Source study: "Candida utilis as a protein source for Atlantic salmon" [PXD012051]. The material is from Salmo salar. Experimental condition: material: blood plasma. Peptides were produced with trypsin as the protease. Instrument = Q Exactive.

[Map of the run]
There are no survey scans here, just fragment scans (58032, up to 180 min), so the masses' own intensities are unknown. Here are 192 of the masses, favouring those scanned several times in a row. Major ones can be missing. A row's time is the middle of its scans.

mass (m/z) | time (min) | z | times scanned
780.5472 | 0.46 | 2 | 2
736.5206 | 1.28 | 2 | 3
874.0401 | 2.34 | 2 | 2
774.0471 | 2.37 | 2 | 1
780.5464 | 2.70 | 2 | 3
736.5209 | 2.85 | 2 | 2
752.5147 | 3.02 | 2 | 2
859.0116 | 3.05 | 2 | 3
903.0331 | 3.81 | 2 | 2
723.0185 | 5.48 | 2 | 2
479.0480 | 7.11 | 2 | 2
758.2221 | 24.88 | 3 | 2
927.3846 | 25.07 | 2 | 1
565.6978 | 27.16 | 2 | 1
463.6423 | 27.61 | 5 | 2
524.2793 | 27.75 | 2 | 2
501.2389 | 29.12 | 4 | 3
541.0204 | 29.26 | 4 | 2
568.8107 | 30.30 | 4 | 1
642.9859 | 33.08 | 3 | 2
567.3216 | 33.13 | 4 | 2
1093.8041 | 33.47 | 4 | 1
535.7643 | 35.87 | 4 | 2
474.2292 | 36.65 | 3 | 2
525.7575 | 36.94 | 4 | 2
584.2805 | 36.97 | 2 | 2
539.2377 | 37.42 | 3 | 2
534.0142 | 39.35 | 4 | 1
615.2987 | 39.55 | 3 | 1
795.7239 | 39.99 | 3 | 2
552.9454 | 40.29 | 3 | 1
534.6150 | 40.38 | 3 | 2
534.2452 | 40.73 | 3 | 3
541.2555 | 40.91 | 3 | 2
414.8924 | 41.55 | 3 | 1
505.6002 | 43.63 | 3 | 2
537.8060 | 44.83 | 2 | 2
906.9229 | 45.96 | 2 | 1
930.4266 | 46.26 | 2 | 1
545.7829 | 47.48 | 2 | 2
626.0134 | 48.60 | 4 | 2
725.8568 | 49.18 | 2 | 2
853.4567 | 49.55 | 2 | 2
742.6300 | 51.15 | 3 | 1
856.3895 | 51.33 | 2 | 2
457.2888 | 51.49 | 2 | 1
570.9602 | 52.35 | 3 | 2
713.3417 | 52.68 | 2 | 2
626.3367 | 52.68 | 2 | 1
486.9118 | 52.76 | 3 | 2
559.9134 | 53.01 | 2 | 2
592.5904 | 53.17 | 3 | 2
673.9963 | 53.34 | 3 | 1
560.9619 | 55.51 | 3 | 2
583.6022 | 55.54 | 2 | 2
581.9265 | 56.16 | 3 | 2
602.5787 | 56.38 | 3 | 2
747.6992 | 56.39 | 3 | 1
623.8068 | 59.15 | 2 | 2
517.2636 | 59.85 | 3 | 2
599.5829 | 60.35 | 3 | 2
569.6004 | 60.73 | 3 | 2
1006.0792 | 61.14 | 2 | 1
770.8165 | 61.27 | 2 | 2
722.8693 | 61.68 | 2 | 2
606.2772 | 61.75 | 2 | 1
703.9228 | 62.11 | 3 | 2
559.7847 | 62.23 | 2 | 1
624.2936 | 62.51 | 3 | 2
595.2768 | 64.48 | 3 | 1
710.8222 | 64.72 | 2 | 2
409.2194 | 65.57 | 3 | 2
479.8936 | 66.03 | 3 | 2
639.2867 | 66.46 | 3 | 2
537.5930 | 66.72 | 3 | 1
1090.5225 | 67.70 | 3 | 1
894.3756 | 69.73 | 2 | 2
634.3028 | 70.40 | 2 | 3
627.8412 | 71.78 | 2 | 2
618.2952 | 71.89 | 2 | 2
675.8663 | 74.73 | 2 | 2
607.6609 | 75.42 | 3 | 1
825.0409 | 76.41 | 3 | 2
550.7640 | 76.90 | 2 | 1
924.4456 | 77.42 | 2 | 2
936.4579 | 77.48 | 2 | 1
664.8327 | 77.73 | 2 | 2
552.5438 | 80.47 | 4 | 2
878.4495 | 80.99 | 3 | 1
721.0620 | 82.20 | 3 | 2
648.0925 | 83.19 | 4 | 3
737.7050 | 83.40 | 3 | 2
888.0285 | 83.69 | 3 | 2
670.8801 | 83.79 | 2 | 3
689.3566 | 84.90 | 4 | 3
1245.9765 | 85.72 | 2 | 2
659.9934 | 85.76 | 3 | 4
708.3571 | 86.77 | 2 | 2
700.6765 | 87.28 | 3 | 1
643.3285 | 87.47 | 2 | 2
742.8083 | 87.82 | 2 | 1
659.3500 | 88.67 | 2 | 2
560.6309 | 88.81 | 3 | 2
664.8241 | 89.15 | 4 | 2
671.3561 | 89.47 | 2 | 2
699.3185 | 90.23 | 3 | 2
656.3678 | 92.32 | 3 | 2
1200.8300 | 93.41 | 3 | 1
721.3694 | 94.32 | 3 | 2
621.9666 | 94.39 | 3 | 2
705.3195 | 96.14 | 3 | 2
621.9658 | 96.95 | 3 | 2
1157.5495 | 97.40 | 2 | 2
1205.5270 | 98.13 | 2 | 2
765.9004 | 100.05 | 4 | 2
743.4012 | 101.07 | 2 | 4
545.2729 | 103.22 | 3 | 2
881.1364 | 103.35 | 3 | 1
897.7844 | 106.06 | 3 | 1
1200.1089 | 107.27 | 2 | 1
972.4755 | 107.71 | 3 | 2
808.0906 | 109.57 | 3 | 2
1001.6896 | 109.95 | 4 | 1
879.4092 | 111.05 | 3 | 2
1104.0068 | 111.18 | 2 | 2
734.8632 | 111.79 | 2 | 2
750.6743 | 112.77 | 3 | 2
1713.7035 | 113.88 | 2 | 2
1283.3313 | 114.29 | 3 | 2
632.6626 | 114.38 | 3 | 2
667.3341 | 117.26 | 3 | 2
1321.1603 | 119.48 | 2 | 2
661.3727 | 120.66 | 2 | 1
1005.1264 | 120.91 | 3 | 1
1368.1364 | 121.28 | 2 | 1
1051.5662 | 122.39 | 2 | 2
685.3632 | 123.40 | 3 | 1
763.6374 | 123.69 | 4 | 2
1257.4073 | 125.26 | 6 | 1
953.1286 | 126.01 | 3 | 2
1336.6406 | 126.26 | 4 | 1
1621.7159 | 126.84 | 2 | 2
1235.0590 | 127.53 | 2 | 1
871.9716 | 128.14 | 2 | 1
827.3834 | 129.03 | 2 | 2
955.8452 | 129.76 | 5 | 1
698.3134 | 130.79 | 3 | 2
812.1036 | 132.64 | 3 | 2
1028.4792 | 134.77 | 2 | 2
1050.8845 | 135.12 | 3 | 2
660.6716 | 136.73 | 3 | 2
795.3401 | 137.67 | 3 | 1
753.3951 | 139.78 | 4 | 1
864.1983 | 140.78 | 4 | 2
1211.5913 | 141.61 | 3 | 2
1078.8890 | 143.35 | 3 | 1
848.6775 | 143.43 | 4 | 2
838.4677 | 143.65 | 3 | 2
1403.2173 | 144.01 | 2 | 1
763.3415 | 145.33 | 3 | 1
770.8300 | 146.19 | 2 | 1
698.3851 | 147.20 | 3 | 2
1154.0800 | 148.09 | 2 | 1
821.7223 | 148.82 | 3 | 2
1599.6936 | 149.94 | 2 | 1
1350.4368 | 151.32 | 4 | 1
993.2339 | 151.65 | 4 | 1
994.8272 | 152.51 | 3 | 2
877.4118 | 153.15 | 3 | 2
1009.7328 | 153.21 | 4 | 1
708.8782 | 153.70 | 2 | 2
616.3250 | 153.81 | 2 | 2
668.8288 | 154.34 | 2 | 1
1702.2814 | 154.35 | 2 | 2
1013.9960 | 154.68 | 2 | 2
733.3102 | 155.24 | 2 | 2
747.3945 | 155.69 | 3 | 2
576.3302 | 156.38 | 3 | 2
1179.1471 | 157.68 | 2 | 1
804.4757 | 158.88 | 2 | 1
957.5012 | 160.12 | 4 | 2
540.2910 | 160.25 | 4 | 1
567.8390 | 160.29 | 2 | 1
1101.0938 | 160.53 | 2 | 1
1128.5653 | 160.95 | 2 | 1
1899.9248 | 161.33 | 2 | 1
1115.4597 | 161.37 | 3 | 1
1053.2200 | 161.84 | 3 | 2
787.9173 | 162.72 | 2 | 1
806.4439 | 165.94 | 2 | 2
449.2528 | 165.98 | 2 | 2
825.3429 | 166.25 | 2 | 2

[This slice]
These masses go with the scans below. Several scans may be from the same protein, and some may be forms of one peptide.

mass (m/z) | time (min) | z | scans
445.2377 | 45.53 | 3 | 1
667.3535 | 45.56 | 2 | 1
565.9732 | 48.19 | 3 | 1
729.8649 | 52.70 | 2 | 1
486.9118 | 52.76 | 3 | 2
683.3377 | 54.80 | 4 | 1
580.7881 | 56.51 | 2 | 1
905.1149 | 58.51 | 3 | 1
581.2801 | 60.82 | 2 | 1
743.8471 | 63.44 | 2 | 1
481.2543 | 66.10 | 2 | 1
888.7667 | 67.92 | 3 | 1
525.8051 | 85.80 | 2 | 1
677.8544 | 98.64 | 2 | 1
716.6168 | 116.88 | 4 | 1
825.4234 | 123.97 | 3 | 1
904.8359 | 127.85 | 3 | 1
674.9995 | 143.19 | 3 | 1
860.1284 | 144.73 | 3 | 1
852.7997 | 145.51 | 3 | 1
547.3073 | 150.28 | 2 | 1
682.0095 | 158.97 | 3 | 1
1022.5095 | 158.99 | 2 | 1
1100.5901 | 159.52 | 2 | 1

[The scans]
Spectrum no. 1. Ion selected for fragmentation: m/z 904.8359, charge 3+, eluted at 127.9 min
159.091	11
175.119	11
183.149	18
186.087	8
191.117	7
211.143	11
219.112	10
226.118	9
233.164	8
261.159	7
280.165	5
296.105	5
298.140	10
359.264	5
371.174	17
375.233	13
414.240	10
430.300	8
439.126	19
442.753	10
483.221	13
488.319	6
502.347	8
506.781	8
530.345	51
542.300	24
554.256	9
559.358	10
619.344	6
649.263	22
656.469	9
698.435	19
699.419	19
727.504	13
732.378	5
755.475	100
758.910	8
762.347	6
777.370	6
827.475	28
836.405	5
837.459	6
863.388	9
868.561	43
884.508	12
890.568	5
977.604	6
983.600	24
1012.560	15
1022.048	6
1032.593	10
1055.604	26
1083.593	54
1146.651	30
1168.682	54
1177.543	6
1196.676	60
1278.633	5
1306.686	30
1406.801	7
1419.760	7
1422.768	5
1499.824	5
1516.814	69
Best match: RFLLPAEGQALPLC[Carbamidomethyl]YDIPVALSLR, 0.99
What each peak is:
* 175.119 = y1
* 183.149 = LP-CO internal
* 186.087 = GQ internal
* 211.143 = LP internal
* 233.164 = FL-CO internal
* 261.159 = FL internal
* 298.140 = PAE internal
* 371.174 = PLC[Carbamidomethyl] internal
* 375.233 = y3
* 414.240 = b7 2+
* 439.126 = C[Carbamidomethyl]YD internal
* 442.753 = b8 2+
* 483.221 = PAEGQ internal
* 488.319 = y4
* 502.347 = a4
* 506.781 = b9 2+
* 530.345 = b4
* 542.300 = b10 2+
* 554.256 = PAEGQA internal
* 559.358 = y5
* 649.263 = PLC[Carbamidomethyl]YD internal
* 698.435 = b6
* 755.475 = y7
* 758.910 = y13 2+
* 762.347 = PLC[Carbamidomethyl]YDI internal
* 827.475 = b7
* 868.561 = y8
* 1012.560 = b9
* 1055.604 = a10
* 1083.593 = b10
* 1146.651 = y10
* 1168.682 = a11
* 1196.676 = b11
* 1306.686 = y11
* 1406.801 = b13
* 1419.760 = y12
* 1516.814 = y13

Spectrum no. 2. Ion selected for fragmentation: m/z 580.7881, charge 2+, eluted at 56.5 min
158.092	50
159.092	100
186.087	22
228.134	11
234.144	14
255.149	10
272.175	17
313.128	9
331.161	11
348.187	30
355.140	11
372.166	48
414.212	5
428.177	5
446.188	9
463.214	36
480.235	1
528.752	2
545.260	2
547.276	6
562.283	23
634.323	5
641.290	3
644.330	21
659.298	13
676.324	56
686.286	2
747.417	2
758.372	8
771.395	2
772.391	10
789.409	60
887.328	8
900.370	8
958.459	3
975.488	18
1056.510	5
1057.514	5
Best match: NAWLNVDNSK, 0.99
What each peak is:
* 158.092 = a2
* 159.092 = immonium W
* 186.087 = b2
* 228.134 = LN internal
* 234.144 = y2
* 331.161 = y3-NH3
* 348.187 = y3
* 355.140 = b3-NH3
* 372.166 = b3
* 414.212 = WLN internal
* 446.188 = y4-NH3
* 463.214 = y4
* 545.260 = y5-NH3
* 562.283 = y5
* 659.298 = y6-NH3
* 676.324 = y6
* 771.395 = y7-H2O
* 789.409 = y7
* 958.459 = y8-NH3
* 975.488 = y8

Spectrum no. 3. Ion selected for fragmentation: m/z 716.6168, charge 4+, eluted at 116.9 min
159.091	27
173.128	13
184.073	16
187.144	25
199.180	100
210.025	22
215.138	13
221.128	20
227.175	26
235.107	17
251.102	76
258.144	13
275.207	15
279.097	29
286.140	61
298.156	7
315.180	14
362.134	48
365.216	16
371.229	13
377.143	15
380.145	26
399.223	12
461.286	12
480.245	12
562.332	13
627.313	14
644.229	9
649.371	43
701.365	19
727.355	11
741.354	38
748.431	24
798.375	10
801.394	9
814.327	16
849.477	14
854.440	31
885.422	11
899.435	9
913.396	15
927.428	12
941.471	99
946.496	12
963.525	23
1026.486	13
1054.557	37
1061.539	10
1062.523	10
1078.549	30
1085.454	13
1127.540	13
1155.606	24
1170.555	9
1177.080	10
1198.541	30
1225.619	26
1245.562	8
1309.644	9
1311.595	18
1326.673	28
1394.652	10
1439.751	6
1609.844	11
Best match: ILGDLVEDDHFGLITFDNTVSTWKK, 0.99
What each peak is:
* 159.091 = immonium W
* 199.180 = a2
* 227.175 = b2
* 275.207 = y2
* 286.140 = LGD internal
* 371.229 = a4
* 377.143 = FDN internal
* 399.223 = b4
* 461.286 = y3
* 562.332 = y4
* 649.371 = y5
* 748.431 = y6
* 849.477 = y7
* 946.496 = y8-NH3
* 963.525 = y8
* 1062.523 = y18 2+
* 1078.549 = y9
* 1225.619 = y10
* 1309.644 = y11-NH3
* 1326.673 = y11
* 1439.751 = y12
* 1609.844 = y14

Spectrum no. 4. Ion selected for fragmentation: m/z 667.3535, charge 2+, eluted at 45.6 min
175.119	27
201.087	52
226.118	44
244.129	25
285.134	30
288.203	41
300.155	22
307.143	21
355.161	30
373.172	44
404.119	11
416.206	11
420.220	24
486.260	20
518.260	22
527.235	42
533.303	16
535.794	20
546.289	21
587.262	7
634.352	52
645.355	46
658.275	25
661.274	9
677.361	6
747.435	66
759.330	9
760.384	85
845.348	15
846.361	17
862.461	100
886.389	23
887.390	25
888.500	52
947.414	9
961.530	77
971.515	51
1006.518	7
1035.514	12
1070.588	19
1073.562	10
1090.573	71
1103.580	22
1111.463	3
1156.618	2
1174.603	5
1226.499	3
Best match: DKEVDITIGSTR, 0.99
What each peak is:
* 175.119 = y1
* 226.118 = b2-H2O
* 244.129 = b2
* 355.161 = b3-H2O
* 373.172 = b3
* 420.220 = y4
* 486.260 = b9 2+
* 533.303 = y5
* 587.262 = b5
* 634.352 = y6
* 747.435 = y7
* 862.461 = y8
* 961.530 = y9
* 1090.573 = y10
Probable second peptide in the scan: AEVM[Oxidation]KDVEELR/2 at m/z 667.84, with b2 201.087, y2 288.203, b3 300.155, y4 546.289, y5 645.355, y6 760.384, y8 1035.514

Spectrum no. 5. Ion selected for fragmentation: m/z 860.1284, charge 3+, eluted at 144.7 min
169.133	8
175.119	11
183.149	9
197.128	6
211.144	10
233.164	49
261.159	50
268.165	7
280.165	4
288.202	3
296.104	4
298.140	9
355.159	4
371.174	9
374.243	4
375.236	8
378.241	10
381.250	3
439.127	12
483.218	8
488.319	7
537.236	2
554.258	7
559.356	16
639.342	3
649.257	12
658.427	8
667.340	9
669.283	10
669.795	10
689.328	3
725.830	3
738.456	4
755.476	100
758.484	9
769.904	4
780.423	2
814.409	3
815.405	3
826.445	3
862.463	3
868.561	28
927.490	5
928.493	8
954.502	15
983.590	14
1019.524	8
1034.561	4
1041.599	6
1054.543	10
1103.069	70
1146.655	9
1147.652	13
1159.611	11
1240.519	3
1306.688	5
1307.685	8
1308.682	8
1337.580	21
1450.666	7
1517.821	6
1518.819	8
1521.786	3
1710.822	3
Best match: not identified

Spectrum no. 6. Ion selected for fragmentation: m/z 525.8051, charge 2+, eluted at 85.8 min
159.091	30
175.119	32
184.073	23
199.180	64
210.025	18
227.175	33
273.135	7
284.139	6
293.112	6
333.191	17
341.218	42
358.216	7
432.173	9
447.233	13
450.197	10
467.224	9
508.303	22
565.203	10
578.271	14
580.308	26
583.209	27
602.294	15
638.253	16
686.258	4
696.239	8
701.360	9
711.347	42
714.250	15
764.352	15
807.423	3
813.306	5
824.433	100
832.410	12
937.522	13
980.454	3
Best match: IIIMLYER, 0.99
What each peak is:
* 175.119 = y1
* 199.180 = a2
* 227.175 = b2
* 293.112 = YE internal
* 358.216 = IIM internal
* 450.197 = y3-NH3
* 467.224 = y3
* 580.308 = y4
* 711.347 = y5
* 824.433 = y6
* 937.522 = y7

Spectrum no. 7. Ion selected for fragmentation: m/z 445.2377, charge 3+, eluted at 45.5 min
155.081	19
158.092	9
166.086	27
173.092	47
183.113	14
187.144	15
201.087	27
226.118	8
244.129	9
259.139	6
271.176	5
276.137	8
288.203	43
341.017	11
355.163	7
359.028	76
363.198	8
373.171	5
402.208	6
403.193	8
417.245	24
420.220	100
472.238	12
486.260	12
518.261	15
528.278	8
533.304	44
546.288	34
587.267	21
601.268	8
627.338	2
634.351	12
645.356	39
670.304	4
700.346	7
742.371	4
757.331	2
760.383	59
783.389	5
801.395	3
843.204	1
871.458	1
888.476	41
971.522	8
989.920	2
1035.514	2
The same neutral mass as scan 4, in a different charge state and at about the same time. Recurring here: scan 4's b2, b3, b5, b9 2+, y4, y5 and y6.
Best match: DKEVDITIGSTR, 0.99
What each peak is:
* 158.092 = y1-NH3
* 226.118 = b2-H2O
* 244.129 = b2
* 259.139 = y2-NH3
* 355.163 = b3-H2O
* 363.198 = y3
* 373.171 = b3
* 402.208 = y4-H2O
* 403.193 = y4-NH3
* 420.220 = y4
* 472.238 = b4
* 486.260 = b9 2+
* 533.304 = y5
* 587.267 = b5
* 634.351 = y6
* 700.346 = b6
* 783.389 = b7-H2O
* 801.395 = b7
Probable second peptide in the scan: AEVM[Oxidation]KDVEELR/3 at m/z 445.56, with b2 201.087, y2 288.203, y3 417.245, y4 546.288, y5 645.356, y6 760.383, y7 888.476, y8 1035.514

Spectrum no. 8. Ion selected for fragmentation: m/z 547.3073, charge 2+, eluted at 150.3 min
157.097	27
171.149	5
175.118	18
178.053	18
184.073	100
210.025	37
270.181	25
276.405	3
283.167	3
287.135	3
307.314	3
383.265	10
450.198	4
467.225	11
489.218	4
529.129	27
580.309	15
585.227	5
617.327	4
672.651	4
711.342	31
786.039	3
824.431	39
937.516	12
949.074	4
Compared with scan 6, the neutral mass is about 43.00 Da heavier. Recurring here: scan 6's y1, y3, y4, y5, y6 and y7. Moved by the same mass: that scan's b2 to 270.181.
Best match: [Carbamyl]-IIIMLYER, 0.90
What each peak is:
* 157.097 = b1
* 175.118 = y1
* 270.181 = b2
* 287.135 = y2-NH3
* 383.265 = b3
* 450.198 = y3-NH3
* 467.225 = y3
* 580.309 = y4
* 711.342 = y5
* 824.431 = y6
* 937.516 = y7

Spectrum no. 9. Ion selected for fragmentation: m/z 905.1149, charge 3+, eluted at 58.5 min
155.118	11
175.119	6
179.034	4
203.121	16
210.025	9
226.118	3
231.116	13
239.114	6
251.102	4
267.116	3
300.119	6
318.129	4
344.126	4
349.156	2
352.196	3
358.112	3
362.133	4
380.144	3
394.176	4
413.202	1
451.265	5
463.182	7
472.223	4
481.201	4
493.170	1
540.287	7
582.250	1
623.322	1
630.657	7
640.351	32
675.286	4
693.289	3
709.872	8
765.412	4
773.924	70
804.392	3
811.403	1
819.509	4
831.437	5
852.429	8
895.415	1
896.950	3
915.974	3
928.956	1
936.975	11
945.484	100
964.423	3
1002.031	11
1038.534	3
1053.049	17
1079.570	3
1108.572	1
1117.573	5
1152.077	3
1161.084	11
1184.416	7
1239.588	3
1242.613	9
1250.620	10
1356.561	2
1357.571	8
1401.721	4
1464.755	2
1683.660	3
Best match: VMYSETIPMDKPIEARPDSHIQR, 0.90
What each peak is:
* 175.119 = y1
* 203.121 = a2
* 231.116 = b2
* 251.102 = YS internal
* 300.119 = PDS internal
* 318.129 = SET internal
* 344.126 = PMD internal
* 362.133 = YSE-H2O internal
* 380.144 = YSE internal
* 394.176 = b3
* 472.223 = PMDK internal
* 540.287 = y9 2+
* 623.322 = y5-NH3
* 640.351 = y5
* 693.289 = b6-H2O
* 709.872 = y12 2+
* 765.412 = y13-NH3 2+
* 773.924 = y13 2+
* 831.437 = y14 2+
* 852.429 = y7
* 896.950 = y15 2+
* 936.975 = y16-NH3 2+
* 945.484 = y16 2+
* 1002.031 = y17 2+
* 1079.570 = y9
* 1152.077 = y20-NH3 2+
* 1401.721 = y12-NH3

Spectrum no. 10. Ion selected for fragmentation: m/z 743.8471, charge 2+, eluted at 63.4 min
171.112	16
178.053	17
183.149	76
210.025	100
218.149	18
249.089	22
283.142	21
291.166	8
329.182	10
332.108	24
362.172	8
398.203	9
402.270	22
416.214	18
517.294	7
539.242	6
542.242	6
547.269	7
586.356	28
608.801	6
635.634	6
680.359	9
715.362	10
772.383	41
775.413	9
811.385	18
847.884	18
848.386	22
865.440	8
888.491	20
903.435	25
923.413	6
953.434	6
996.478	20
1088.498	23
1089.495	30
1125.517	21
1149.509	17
Best match: M[Oxidation]TIEGQMYDGVVK, 0.90
What each peak is:
* 249.089 = b2
* 362.172 = b3
* 402.270 = y4
* 517.294 = y5
* 680.359 = y6
* 996.478 = y9
* 1125.517 = y10

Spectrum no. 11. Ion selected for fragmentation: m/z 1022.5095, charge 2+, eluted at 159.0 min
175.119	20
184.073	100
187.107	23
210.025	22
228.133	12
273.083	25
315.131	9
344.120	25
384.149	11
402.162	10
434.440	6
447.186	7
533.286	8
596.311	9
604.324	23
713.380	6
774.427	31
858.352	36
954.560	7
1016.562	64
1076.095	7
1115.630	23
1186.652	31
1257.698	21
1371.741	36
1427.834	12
Best match: [Carbamyl]-DGGATDINAAVLEGIAMLNR, 0.85; alternatively something unlisted, 0.15
What each peak is:
* 175.119 = y1
* 228.133 = IN internal
* 273.083 = b3
* 344.120 = b4
* 533.286 = y4
* 604.324 = y5
* 774.427 = y7
* 858.352 = b9
* 1016.562 = y9
* 1115.630 = y10
* 1186.652 = y11
* 1257.698 = y12
* 1371.741 = y13

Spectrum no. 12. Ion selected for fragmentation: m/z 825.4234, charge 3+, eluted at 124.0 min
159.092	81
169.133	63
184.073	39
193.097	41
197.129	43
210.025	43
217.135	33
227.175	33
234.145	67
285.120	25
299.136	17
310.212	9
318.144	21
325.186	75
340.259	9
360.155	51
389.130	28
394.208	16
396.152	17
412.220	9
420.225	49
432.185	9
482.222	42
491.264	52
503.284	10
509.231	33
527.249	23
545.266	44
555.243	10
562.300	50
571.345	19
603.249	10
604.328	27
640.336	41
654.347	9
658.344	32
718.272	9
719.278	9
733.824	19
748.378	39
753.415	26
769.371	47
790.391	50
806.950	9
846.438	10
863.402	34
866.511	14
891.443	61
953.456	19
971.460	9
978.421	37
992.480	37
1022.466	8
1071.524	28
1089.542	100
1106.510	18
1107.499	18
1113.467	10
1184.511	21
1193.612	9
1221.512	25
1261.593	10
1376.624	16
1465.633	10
Best match: EGSASLLILLTDGDPTTGETNLEK, 0.90
What each peak is:
* 340.259 = LLI internal
* 389.130 = TDGD internal
* 503.284 = y4
* 527.249 = b6-H2O
* 545.266 = b6
* 604.328 = y5
* 640.336 = b7-H2O
* 658.344 = b7
* 753.415 = b8-H2O
* 790.391 = y7
* 866.511 = b9-H2O
* 891.443 = y8
* 992.480 = y9
* 1071.524 = y10-H2O
* 1089.542 = y10
* 1261.593 = y12
* 1376.624 = y13

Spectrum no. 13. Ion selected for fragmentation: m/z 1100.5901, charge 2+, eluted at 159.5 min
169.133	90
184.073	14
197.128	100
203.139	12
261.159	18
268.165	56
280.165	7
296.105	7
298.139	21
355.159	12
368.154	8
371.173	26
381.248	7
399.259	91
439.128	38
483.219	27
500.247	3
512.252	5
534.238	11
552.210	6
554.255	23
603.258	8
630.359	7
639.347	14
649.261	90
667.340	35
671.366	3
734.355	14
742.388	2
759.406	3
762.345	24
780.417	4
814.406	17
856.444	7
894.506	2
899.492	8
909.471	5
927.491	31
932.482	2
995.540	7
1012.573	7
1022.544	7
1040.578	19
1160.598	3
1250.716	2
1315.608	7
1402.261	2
Best match: FLLPAEGQALPLC[Carbamidomethyl]YDIPVAL, 0.90
What each peak is:
* 203.139 = y2
* 261.159 = b2
* 268.165 = PVA internal
* 298.139 = PAE internal
* 355.159 = PAEG internal
* 371.173 = PLC[Carbamidomethyl] internal
* 381.248 = y4-H2O
* 399.259 = y4
* 439.128 = C[Carbamidomethyl]YD internal
* 483.219 = PAEGQ internal
* 534.238 = PLC[Carbamidomethyl]Y internal
* 552.210 = LC[Carbamidomethyl]YD internal
* 554.255 = PAEGQA internal
* 649.261 = PLC[Carbamidomethyl]YD internal
* 762.345 = PLC[Carbamidomethyl]YDI internal
* 899.492 = a9
* 927.491 = b9
* 1040.578 = b10
* 1160.598 = y10
* 1250.716 = b12

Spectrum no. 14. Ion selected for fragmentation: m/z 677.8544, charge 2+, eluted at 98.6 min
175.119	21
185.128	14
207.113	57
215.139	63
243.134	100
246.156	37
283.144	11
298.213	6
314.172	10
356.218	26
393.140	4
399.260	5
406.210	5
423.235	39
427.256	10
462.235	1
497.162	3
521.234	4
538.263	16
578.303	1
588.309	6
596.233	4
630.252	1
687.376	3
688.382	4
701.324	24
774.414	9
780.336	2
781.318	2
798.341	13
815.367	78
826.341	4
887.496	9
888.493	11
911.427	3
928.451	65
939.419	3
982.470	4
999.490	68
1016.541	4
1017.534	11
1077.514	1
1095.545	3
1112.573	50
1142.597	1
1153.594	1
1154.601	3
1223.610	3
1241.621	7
Best match: LELAINYDFTR, 0.99
What each peak is:
* 175.119 = y1
* 185.128 = LA internal
* 215.139 = a2
* 243.134 = b2
* 298.213 = LAI internal
* 314.172 = ELA internal
* 356.218 = b3
* 393.140 = NYD internal
* 399.260 = a4
* 406.210 = y3-NH3
* 423.235 = y3
* 427.256 = b4
* 462.235 = AINY internal
* 521.234 = y4-NH3
* 538.263 = y4
* 701.324 = y5
* 798.341 = y6-NH3
* 815.367 = y6
* 911.427 = y7-NH3
* 928.451 = y7
* 982.470 = y8-NH3
* 999.490 = y8
* 1095.545 = y9-NH3
* 1112.573 = y9
* 1223.610 = y10-H2O
* 1241.621 = y10
Probable second peptide in the scan: SFFYVDDHELSVNIDAR/3 at m/z 676.32, with y2 246.156, y5 588.309, y6 687.376, y7 774.414, y8 887.496, y9 1016.541, y10 1153.594

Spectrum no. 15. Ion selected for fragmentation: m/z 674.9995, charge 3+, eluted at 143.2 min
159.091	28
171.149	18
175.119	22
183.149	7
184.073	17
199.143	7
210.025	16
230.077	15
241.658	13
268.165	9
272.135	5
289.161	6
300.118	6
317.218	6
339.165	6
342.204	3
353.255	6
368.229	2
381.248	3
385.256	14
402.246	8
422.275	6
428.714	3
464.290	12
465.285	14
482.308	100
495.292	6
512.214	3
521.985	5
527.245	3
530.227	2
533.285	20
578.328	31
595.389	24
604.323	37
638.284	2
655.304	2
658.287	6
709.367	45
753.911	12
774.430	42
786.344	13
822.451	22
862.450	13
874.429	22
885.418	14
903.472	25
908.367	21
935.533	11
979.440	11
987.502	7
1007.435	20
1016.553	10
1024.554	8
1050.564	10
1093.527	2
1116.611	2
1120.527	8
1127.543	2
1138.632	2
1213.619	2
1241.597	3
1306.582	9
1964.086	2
Relative to scan 11, this peptide measures about 21.03 Da lighter. Recurring here: scan 11's y1, y4, y5, y7 and y9.
Best match: DGGATDINAAVLEGIAMLNR, carrying a sodium ion in place of a proton (+21.982 Da) at an undetermined site, 0.90
What each peak is:
* 175.119 = y1
* 230.077 = b3
* 272.135 = y2-NH3
* 289.161 = y2
* 342.204 = VLE internal
* 402.246 = y3
* 533.285 = y4
* 604.323 = y5
* 774.430 = y7
* 903.472 = y8
* 908.367 = b10
* 979.440 = a11
* 1007.435 = b11
* 1016.553 = y9
* 1120.527 = b12
* 1306.582 = b14

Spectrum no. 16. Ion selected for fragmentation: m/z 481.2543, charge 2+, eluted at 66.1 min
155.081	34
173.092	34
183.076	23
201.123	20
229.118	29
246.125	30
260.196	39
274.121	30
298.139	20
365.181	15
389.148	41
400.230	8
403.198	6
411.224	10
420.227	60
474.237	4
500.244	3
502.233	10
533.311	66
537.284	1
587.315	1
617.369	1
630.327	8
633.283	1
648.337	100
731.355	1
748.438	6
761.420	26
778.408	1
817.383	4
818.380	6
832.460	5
Best match: EALDLC[Carbamidomethyl]LK, 0.99
What each peak is:
* 173.092 = a2
* 183.076 = b2-H2O
* 201.123 = LD-CO internal
* 229.118 = LD internal
* 246.125 = LC[Carbamidomethyl]-CO internal
* 260.196 = y2
* 274.121 = LC[Carbamidomethyl] internal
* 389.148 = DLC[Carbamidomethyl] internal
* 403.198 = y3-NH3
* 420.227 = y3
* 502.233 = LDLC[Carbamidomethyl] internal
* 533.311 = y4
* 630.327 = y5-H2O
* 648.337 = y5
* 761.420 = y6
* 832.460 = y7

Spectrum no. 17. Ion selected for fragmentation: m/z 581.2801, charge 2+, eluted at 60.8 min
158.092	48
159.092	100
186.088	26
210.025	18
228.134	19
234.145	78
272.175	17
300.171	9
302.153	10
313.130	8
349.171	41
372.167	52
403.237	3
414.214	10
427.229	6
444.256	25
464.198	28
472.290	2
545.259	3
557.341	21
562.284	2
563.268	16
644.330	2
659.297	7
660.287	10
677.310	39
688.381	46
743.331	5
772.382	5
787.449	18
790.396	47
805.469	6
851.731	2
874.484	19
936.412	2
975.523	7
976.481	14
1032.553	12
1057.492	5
Relative to scan 2, this peptide measures about 0.98 Da heavier. Recurring here: scan 2's b2, b3 and y2. Moved by the same mass: scan 2's y3 to 349.171, y4 to 464.198, y5 to 563.268, y6 to 677.310, y7 to 790.396.
Best match: NAWLNVDN[Deamidated]SK, 0.99
What each peak is:
* 158.092 = a2
* 159.092 = immonium W
* 186.088 = b2
* 228.134 = LN internal
* 234.145 = y2
* 272.175 = WL-CO internal
* 300.171 = WL internal
* 349.171 = y3
* 372.167 = b3
* 414.214 = WLN internal
* 464.198 = y4
* 545.259 = y5-H2O
* 563.268 = y5
* 659.297 = y6-H2O
* 660.287 = y6-NH3
* 677.310 = y6
* 772.382 = y7-H2O
* 790.396 = y7
* 976.481 = y8

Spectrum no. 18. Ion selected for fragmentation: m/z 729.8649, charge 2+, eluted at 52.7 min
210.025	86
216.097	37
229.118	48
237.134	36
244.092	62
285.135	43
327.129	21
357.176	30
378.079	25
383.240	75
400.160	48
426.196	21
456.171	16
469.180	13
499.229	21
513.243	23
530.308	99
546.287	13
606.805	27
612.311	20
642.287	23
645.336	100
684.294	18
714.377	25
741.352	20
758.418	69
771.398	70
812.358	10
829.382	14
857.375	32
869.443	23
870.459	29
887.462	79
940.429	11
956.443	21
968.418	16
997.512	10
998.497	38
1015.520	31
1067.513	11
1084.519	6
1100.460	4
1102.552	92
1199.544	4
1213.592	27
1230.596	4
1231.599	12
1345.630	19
Best match: IDQSQEIDFHVK, 0.99
What each peak is:
* 216.097 = QS internal
* 229.118 = b2
* 237.134 = HV internal
* 244.092 = DQ internal
* 285.135 = FH internal
* 357.176 = b3
* 383.240 = y3
* 400.160 = DFH internal
* 426.196 = b4-H2O
* 499.229 = DFHV internal
* 513.243 = IDFH internal
* 530.308 = y4
* 606.805 = y10-H2O 2+
* 645.336 = y5
* 758.418 = y6
* 869.443 = y7-H2O
* 887.462 = y7
* 997.512 = y8-H2O
* 998.497 = y8-NH3
* 1015.520 = y8
* 1102.552 = y9
* 1213.592 = y10-NH3
* 1345.630 = y11

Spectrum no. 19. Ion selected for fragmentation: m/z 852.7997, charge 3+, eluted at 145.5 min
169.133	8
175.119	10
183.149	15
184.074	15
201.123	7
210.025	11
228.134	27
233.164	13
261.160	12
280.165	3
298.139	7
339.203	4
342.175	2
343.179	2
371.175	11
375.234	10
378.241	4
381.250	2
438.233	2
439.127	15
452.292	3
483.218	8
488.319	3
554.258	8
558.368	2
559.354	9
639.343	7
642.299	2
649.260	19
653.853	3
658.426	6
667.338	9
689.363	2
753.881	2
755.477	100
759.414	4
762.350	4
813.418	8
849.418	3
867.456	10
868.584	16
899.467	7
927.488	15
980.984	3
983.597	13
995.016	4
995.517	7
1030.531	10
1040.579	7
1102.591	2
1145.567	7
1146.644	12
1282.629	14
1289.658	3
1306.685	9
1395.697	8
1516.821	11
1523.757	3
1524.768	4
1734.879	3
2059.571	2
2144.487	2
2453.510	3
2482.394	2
Relative to scan 1, this peptide measures about 156.11 Da lighter. Recurring here: scan 1's y1, y3, y4, y5, y7, y10, y11 and y13. Shifted by that mass: scan 1's b10 to 927.488 (b9 here), b11 to 1040.579 (b10 here).
Best match: FLLPAEGQALPLC[Carbamidomethyl]YDIPVALSLR, 0.99
What each peak is:
* 175.119 = y1
* 201.123 = LS internal
* 233.164 = a2
* 261.160 = b2
* 298.139 = PAE internal
* 371.175 = PLC[Carbamidomethyl] internal
* 375.234 = y3
* 378.241 = y7 2+
* 381.250 = IPVA internal
* 439.127 = C[Carbamidomethyl]YD internal
* 483.218 = PAEGQ internal
* 488.319 = y4
* 554.258 = PAEGQA internal
* 559.354 = y5
* 649.260 = PLC[Carbamidomethyl]YD internal
* 653.853 = y11 2+
* 658.426 = y6
* 755.477 = y7
* 762.350 = PLC[Carbamidomethyl]YDI internal
* 927.488 = b9
* 983.597 = y9
* 1040.579 = b10
* 1146.644 = y10
* 1289.658 = y11-NH3
* 1306.685 = y11
* 1516.821 = y13

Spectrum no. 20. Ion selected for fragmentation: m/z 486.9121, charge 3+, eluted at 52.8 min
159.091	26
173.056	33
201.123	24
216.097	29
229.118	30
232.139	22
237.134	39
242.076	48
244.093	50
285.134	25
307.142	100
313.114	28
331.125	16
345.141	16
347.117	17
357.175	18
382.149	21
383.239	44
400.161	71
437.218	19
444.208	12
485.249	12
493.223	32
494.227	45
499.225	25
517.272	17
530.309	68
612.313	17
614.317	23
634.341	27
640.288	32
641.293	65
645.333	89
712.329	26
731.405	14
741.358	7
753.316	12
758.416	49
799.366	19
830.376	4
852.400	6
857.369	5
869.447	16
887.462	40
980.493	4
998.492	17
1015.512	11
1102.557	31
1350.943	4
Same neutral mass as scan 18, in a different charge state and at about the same time. The peaks in common include scan 18's b3, y3, y4, y5, y6, y7, y8 and y9.
Best match: IDQSQEIDFHVK, 0.99
What each peak is:
* 201.123 = a2
* 229.118 = b2
* 313.114 = DQS-H2O internal
* 331.125 = DQS internal
* 345.141 = SQE internal
* 357.175 = b3
* 383.239 = y3
* 400.161 = DFH internal
* 444.208 = b4
* 530.309 = y4
* 645.333 = y5
* 758.416 = y6
* 869.447 = y7-H2O
* 887.462 = y7
* 998.492 = y8-NH3
* 1015.512 = y8
* 1102.557 = y9

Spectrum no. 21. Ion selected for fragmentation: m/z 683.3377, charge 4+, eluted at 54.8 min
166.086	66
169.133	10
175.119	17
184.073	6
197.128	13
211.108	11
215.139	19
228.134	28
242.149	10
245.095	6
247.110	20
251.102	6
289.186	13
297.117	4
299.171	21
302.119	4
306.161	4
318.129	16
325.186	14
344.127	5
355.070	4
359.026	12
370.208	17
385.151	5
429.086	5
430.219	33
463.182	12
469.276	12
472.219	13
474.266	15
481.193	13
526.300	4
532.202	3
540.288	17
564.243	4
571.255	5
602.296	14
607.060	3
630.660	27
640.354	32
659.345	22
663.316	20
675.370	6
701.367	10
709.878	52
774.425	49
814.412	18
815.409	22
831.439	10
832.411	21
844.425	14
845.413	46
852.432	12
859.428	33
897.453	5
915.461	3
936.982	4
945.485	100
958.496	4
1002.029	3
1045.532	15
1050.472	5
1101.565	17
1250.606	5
Best match: VM[Oxidation]YSETIPMDKPIEARPDSHIQR selected as M+1, 0.90
What each peak is:
* 175.119 = y1
* 247.110 = b2
* 318.129 = SET internal
* 344.127 = PMD internal
* 472.219 = PMDK internal
* 481.193 = YSET internal
* 540.288 = y9 2+
* 630.660 = y16 3+
* 640.354 = y5
* 701.367 = y12-NH3 2+
* 709.878 = y12 2+
* 831.439 = y14 2+
* 852.432 = y7
* 945.485 = y16 2+
* 1002.029 = y17 2+
* 1050.472 = b9-H2O

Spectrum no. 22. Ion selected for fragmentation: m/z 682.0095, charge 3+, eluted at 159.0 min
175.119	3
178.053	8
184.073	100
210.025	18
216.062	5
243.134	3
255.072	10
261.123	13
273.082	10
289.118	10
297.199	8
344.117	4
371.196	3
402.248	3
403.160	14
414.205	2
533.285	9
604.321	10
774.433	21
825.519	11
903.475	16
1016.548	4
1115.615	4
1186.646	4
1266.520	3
The same neutral mass as scan 11, at another charge and at about the same time. Recurring here: that scan's b4, y1, y4, y5, y7, y9, y10 and y11.
Best match: [Carbamyl]-DGGATDINAAVLEGIAMLNR, 0.85; alternatively something unlisted, 0.15
What each peak is:
* 175.119 = y1
* 216.062 = b2
* 255.072 = b3-H2O
* 273.082 = b3
* 344.117 = b4
* 402.248 = y3
* 533.285 = y4
* 604.321 = y5
* 774.433 = y7
* 903.475 = y8
* 1016.548 = y9
* 1115.615 = y10
* 1186.646 = y11

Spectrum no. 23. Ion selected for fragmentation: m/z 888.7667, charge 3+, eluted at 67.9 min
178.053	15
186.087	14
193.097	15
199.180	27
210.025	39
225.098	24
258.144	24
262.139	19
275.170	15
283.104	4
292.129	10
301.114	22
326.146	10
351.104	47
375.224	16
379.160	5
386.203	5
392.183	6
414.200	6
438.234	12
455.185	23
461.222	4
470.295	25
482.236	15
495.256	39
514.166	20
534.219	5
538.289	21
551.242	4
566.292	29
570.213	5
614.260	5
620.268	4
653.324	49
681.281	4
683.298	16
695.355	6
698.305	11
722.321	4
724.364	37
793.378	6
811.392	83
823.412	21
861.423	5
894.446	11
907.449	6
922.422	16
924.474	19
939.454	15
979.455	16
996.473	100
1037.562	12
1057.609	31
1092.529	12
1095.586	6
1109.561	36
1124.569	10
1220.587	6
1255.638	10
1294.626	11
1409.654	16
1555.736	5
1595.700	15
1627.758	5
Best match: LLKDPNNELSMN[Deamidated]GQLGQSASAGYQK, 0.98
What each peak is:
* 186.087 = GQ internal
* 199.180 = a2
* 258.144 = y2-NH3
* 275.170 = y2
* 292.129 = YQ internal
* 301.114 = N[Deamidated]GQ internal
* 326.146 = PNN internal
* 379.160 = SAGY internal
* 386.203 = LGQS internal
* 414.200 = N[Deamidated]GQL internal
* 438.234 = y3
* 455.185 = PNNE internal
* 461.222 = y9-H2O 2+
* 470.295 = b4
* 495.256 = y4
* 566.292 = y5
* 653.324 = y6
* 724.364 = y7
* 793.378 = y8-H2O
* 811.392 = y8
* 907.449 = b8-NH3
* 922.422 = y9-NH3
* 924.474 = b8
* 939.454 = y9
* 979.455 = y10-NH3
* 996.473 = y10
* 1037.562 = b9
* 1092.529 = y11-NH3
* 1109.561 = y11
* 1220.587 = y12-NH3
* 1255.638 = b11
* 1294.626 = y13
* 1409.654 = y14
* 1555.736 = b14
* 1627.758 = y16

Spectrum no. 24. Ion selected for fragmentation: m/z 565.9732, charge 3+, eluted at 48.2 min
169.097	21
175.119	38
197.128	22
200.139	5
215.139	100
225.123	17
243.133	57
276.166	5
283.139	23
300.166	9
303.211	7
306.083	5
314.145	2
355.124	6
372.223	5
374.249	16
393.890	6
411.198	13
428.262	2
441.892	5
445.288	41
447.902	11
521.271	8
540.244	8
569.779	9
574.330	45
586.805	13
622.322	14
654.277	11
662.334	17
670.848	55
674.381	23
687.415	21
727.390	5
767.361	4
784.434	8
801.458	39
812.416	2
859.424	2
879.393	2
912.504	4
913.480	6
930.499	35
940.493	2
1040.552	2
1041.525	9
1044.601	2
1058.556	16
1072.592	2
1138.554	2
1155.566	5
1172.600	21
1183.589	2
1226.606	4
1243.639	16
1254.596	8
Best match: ELLPANQENLEAAKR, 0.99
What each peak is:
* 169.097 = PA internal
* 175.119 = y1
* 200.139 = AK internal
* 215.139 = a2
* 225.123 = b2-H2O
* 243.133 = b2
* 283.139 = PAN internal
* 303.211 = y2
* 314.145 = ANQ internal
* 374.249 = y3
* 411.198 = PANQ internal
* 428.262 = y4-NH3
* 445.288 = y4
* 521.271 = y9-NH3 2+
* 540.244 = PANQE internal
* 574.330 = y5
* 586.805 = y10 2+
* 622.322 = y11 2+
* 662.334 = y12-NH3 2+
* 670.848 = y12 2+
* 687.415 = y6
* 727.390 = y13 2+
* 784.434 = y7-NH3
* 801.458 = y7
* 913.480 = y8-NH3
* 930.499 = y8
* 1040.552 = y9-H2O
* 1041.525 = y9-NH3
* 1058.556 = y9
* 1155.566 = y10-NH3
* 1172.600 = y10
* 1226.606 = y11-NH3
* 1243.639 = y11

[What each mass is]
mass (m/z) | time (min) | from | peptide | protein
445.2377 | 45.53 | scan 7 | DKEVDITIGSTR | Inter-alpha-trypsin inhibitor heavy chain H3 isoform X1 (A0A1S3P657)
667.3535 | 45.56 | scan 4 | DKEVDITIGSTR | Inter-alpha-trypsin inhibitor heavy chain H3 isoform X1 (A0A1S3P657)
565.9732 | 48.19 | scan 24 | ELLPANQENLEAAKR | Inter-alpha-trypsin inhibitor heavy chain H3 isoform X1 (A0A1S3P657)
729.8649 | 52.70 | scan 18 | IDQSQEIDFHVK | Inter-alpha-trypsin inhibitor heavy chain H3 isoform X1 (A0A1S3P657)
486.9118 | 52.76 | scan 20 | IDQSQEIDFHVK | Inter-alpha-trypsin inhibitor heavy chain H3 isoform X1 (A0A1S3P657)
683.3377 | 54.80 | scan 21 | VM[Oxidation]YSETIPMDKPIEARPDSHIQR selected as M+1 | Inter-alpha-trypsin inhibitor heavy chain H3 isoform X1 (A0A1S3P657)
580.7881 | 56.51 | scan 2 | NAWLNVDNSK | MBL2
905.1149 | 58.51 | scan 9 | VMYSETIPMDKPIEARPDSHIQR | Inter-alpha-trypsin inhibitor heavy chain H3 isoform X1 (A0A1S3P657)
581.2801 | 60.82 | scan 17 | NAWLNVDN[Deamidated]SK | MBL2
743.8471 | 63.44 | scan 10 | M[Oxidation]TIEGQMYDGVVK | Inter-alpha-trypsin inhibitor heavy chain H3 isoform X1 (A0A1S3P657)
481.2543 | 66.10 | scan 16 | EALDLC[Carbamidomethyl]LK | Inter-alpha-trypsin inhibitor heavy chain H3 isoform X1 (A0A1S3P657)
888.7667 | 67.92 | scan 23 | LLKDPNNELSMN[Deamidated]GQLGQSASAGYQK | Inter-alpha-trypsin inhibitor heavy chain H3 isoform X1 (A0A1S3P657)
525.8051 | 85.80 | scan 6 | IIIMLYER | Inter-alpha-trypsin inhibitor heavy chain H3 isoform X1 (A0A1S3P657)
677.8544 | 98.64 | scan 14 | LELAINYDFTR | MBL2
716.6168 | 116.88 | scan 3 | ILGDLVEDDHFGLITFDNTVSTWKK | Inter-alpha-trypsin inhibitor heavy chain H3 isoform X1 (A0A1S3P657)
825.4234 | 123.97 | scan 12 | EGSASLLILLTDGDPTTGETNLEK | Inter-alpha-trypsin inhibitor heavy chain H3 isoform X1 (A0A1S3P657)
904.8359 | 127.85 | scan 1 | RFLLPAEGQALPLC[Carbamidomethyl]YDIPVALSLR | Inter-alpha-trypsin inhibitor heavy chain H3 isoform X1 (A0A1S3P657)
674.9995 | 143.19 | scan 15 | DGGATDINAAVLEGIAMLNR and a sodium ion in place of a proton (+21.982 Da), position not fixed by the fragments | Inter-alpha-trypsin inhibitor heavy chain H3 isoform X1 (A0A1S3P657)
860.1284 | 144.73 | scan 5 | unknown | -
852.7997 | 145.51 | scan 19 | FLLPAEGQALPLC[Carbamidomethyl]YDIPVALSLR | Inter-alpha-trypsin inhibitor heavy chain H3 isoform X1 (A0A1S3P657)
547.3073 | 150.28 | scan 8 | [Carbamyl]-IIIMLYER | Inter-alpha-trypsin inhibitor heavy chain H3 isoform X1 (A0A1S3P657)
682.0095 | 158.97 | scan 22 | [Carbamyl]-DGGATDINAAVLEGIAMLNR | Inter-alpha-trypsin inhibitor heavy chain H3 isoform X1 (A0A1S3P657)
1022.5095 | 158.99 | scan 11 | [Carbamyl]-DGGATDINAAVLEGIAMLNR | Inter-alpha-trypsin inhibitor heavy chain H3 isoform X1 (A0A1S3P657)
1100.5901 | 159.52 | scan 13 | FLLPAEGQALPLC[Carbamidomethyl]YDIPVAL | Inter-alpha-trypsin inhibitor heavy chain H3 isoform X1 (A0A1S3P657)

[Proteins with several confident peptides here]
- Scans 1, 3, 4, 6, 7, 8, 9, 10, 11, 12, 13, 15, 16, 18, 19, 20, 21, 22, 23 and 24: 14 peptides of Inter-alpha-trypsin inhibitor heavy chain H3 isoform X1 (LOC106583443, A0A1S3P657). These scans cover residues 58-69, 81-93, 297-336, 343-362, 366-389, 508-530, 558-565, 726-774 and 822-841 of its 929 residues.
- Scans 2, 14 and 17: 2 peptides of Mannose-binding protein C (MBL2, B5XEZ1). These scans cover residues 112-122 and 174-183 of its 240 residues.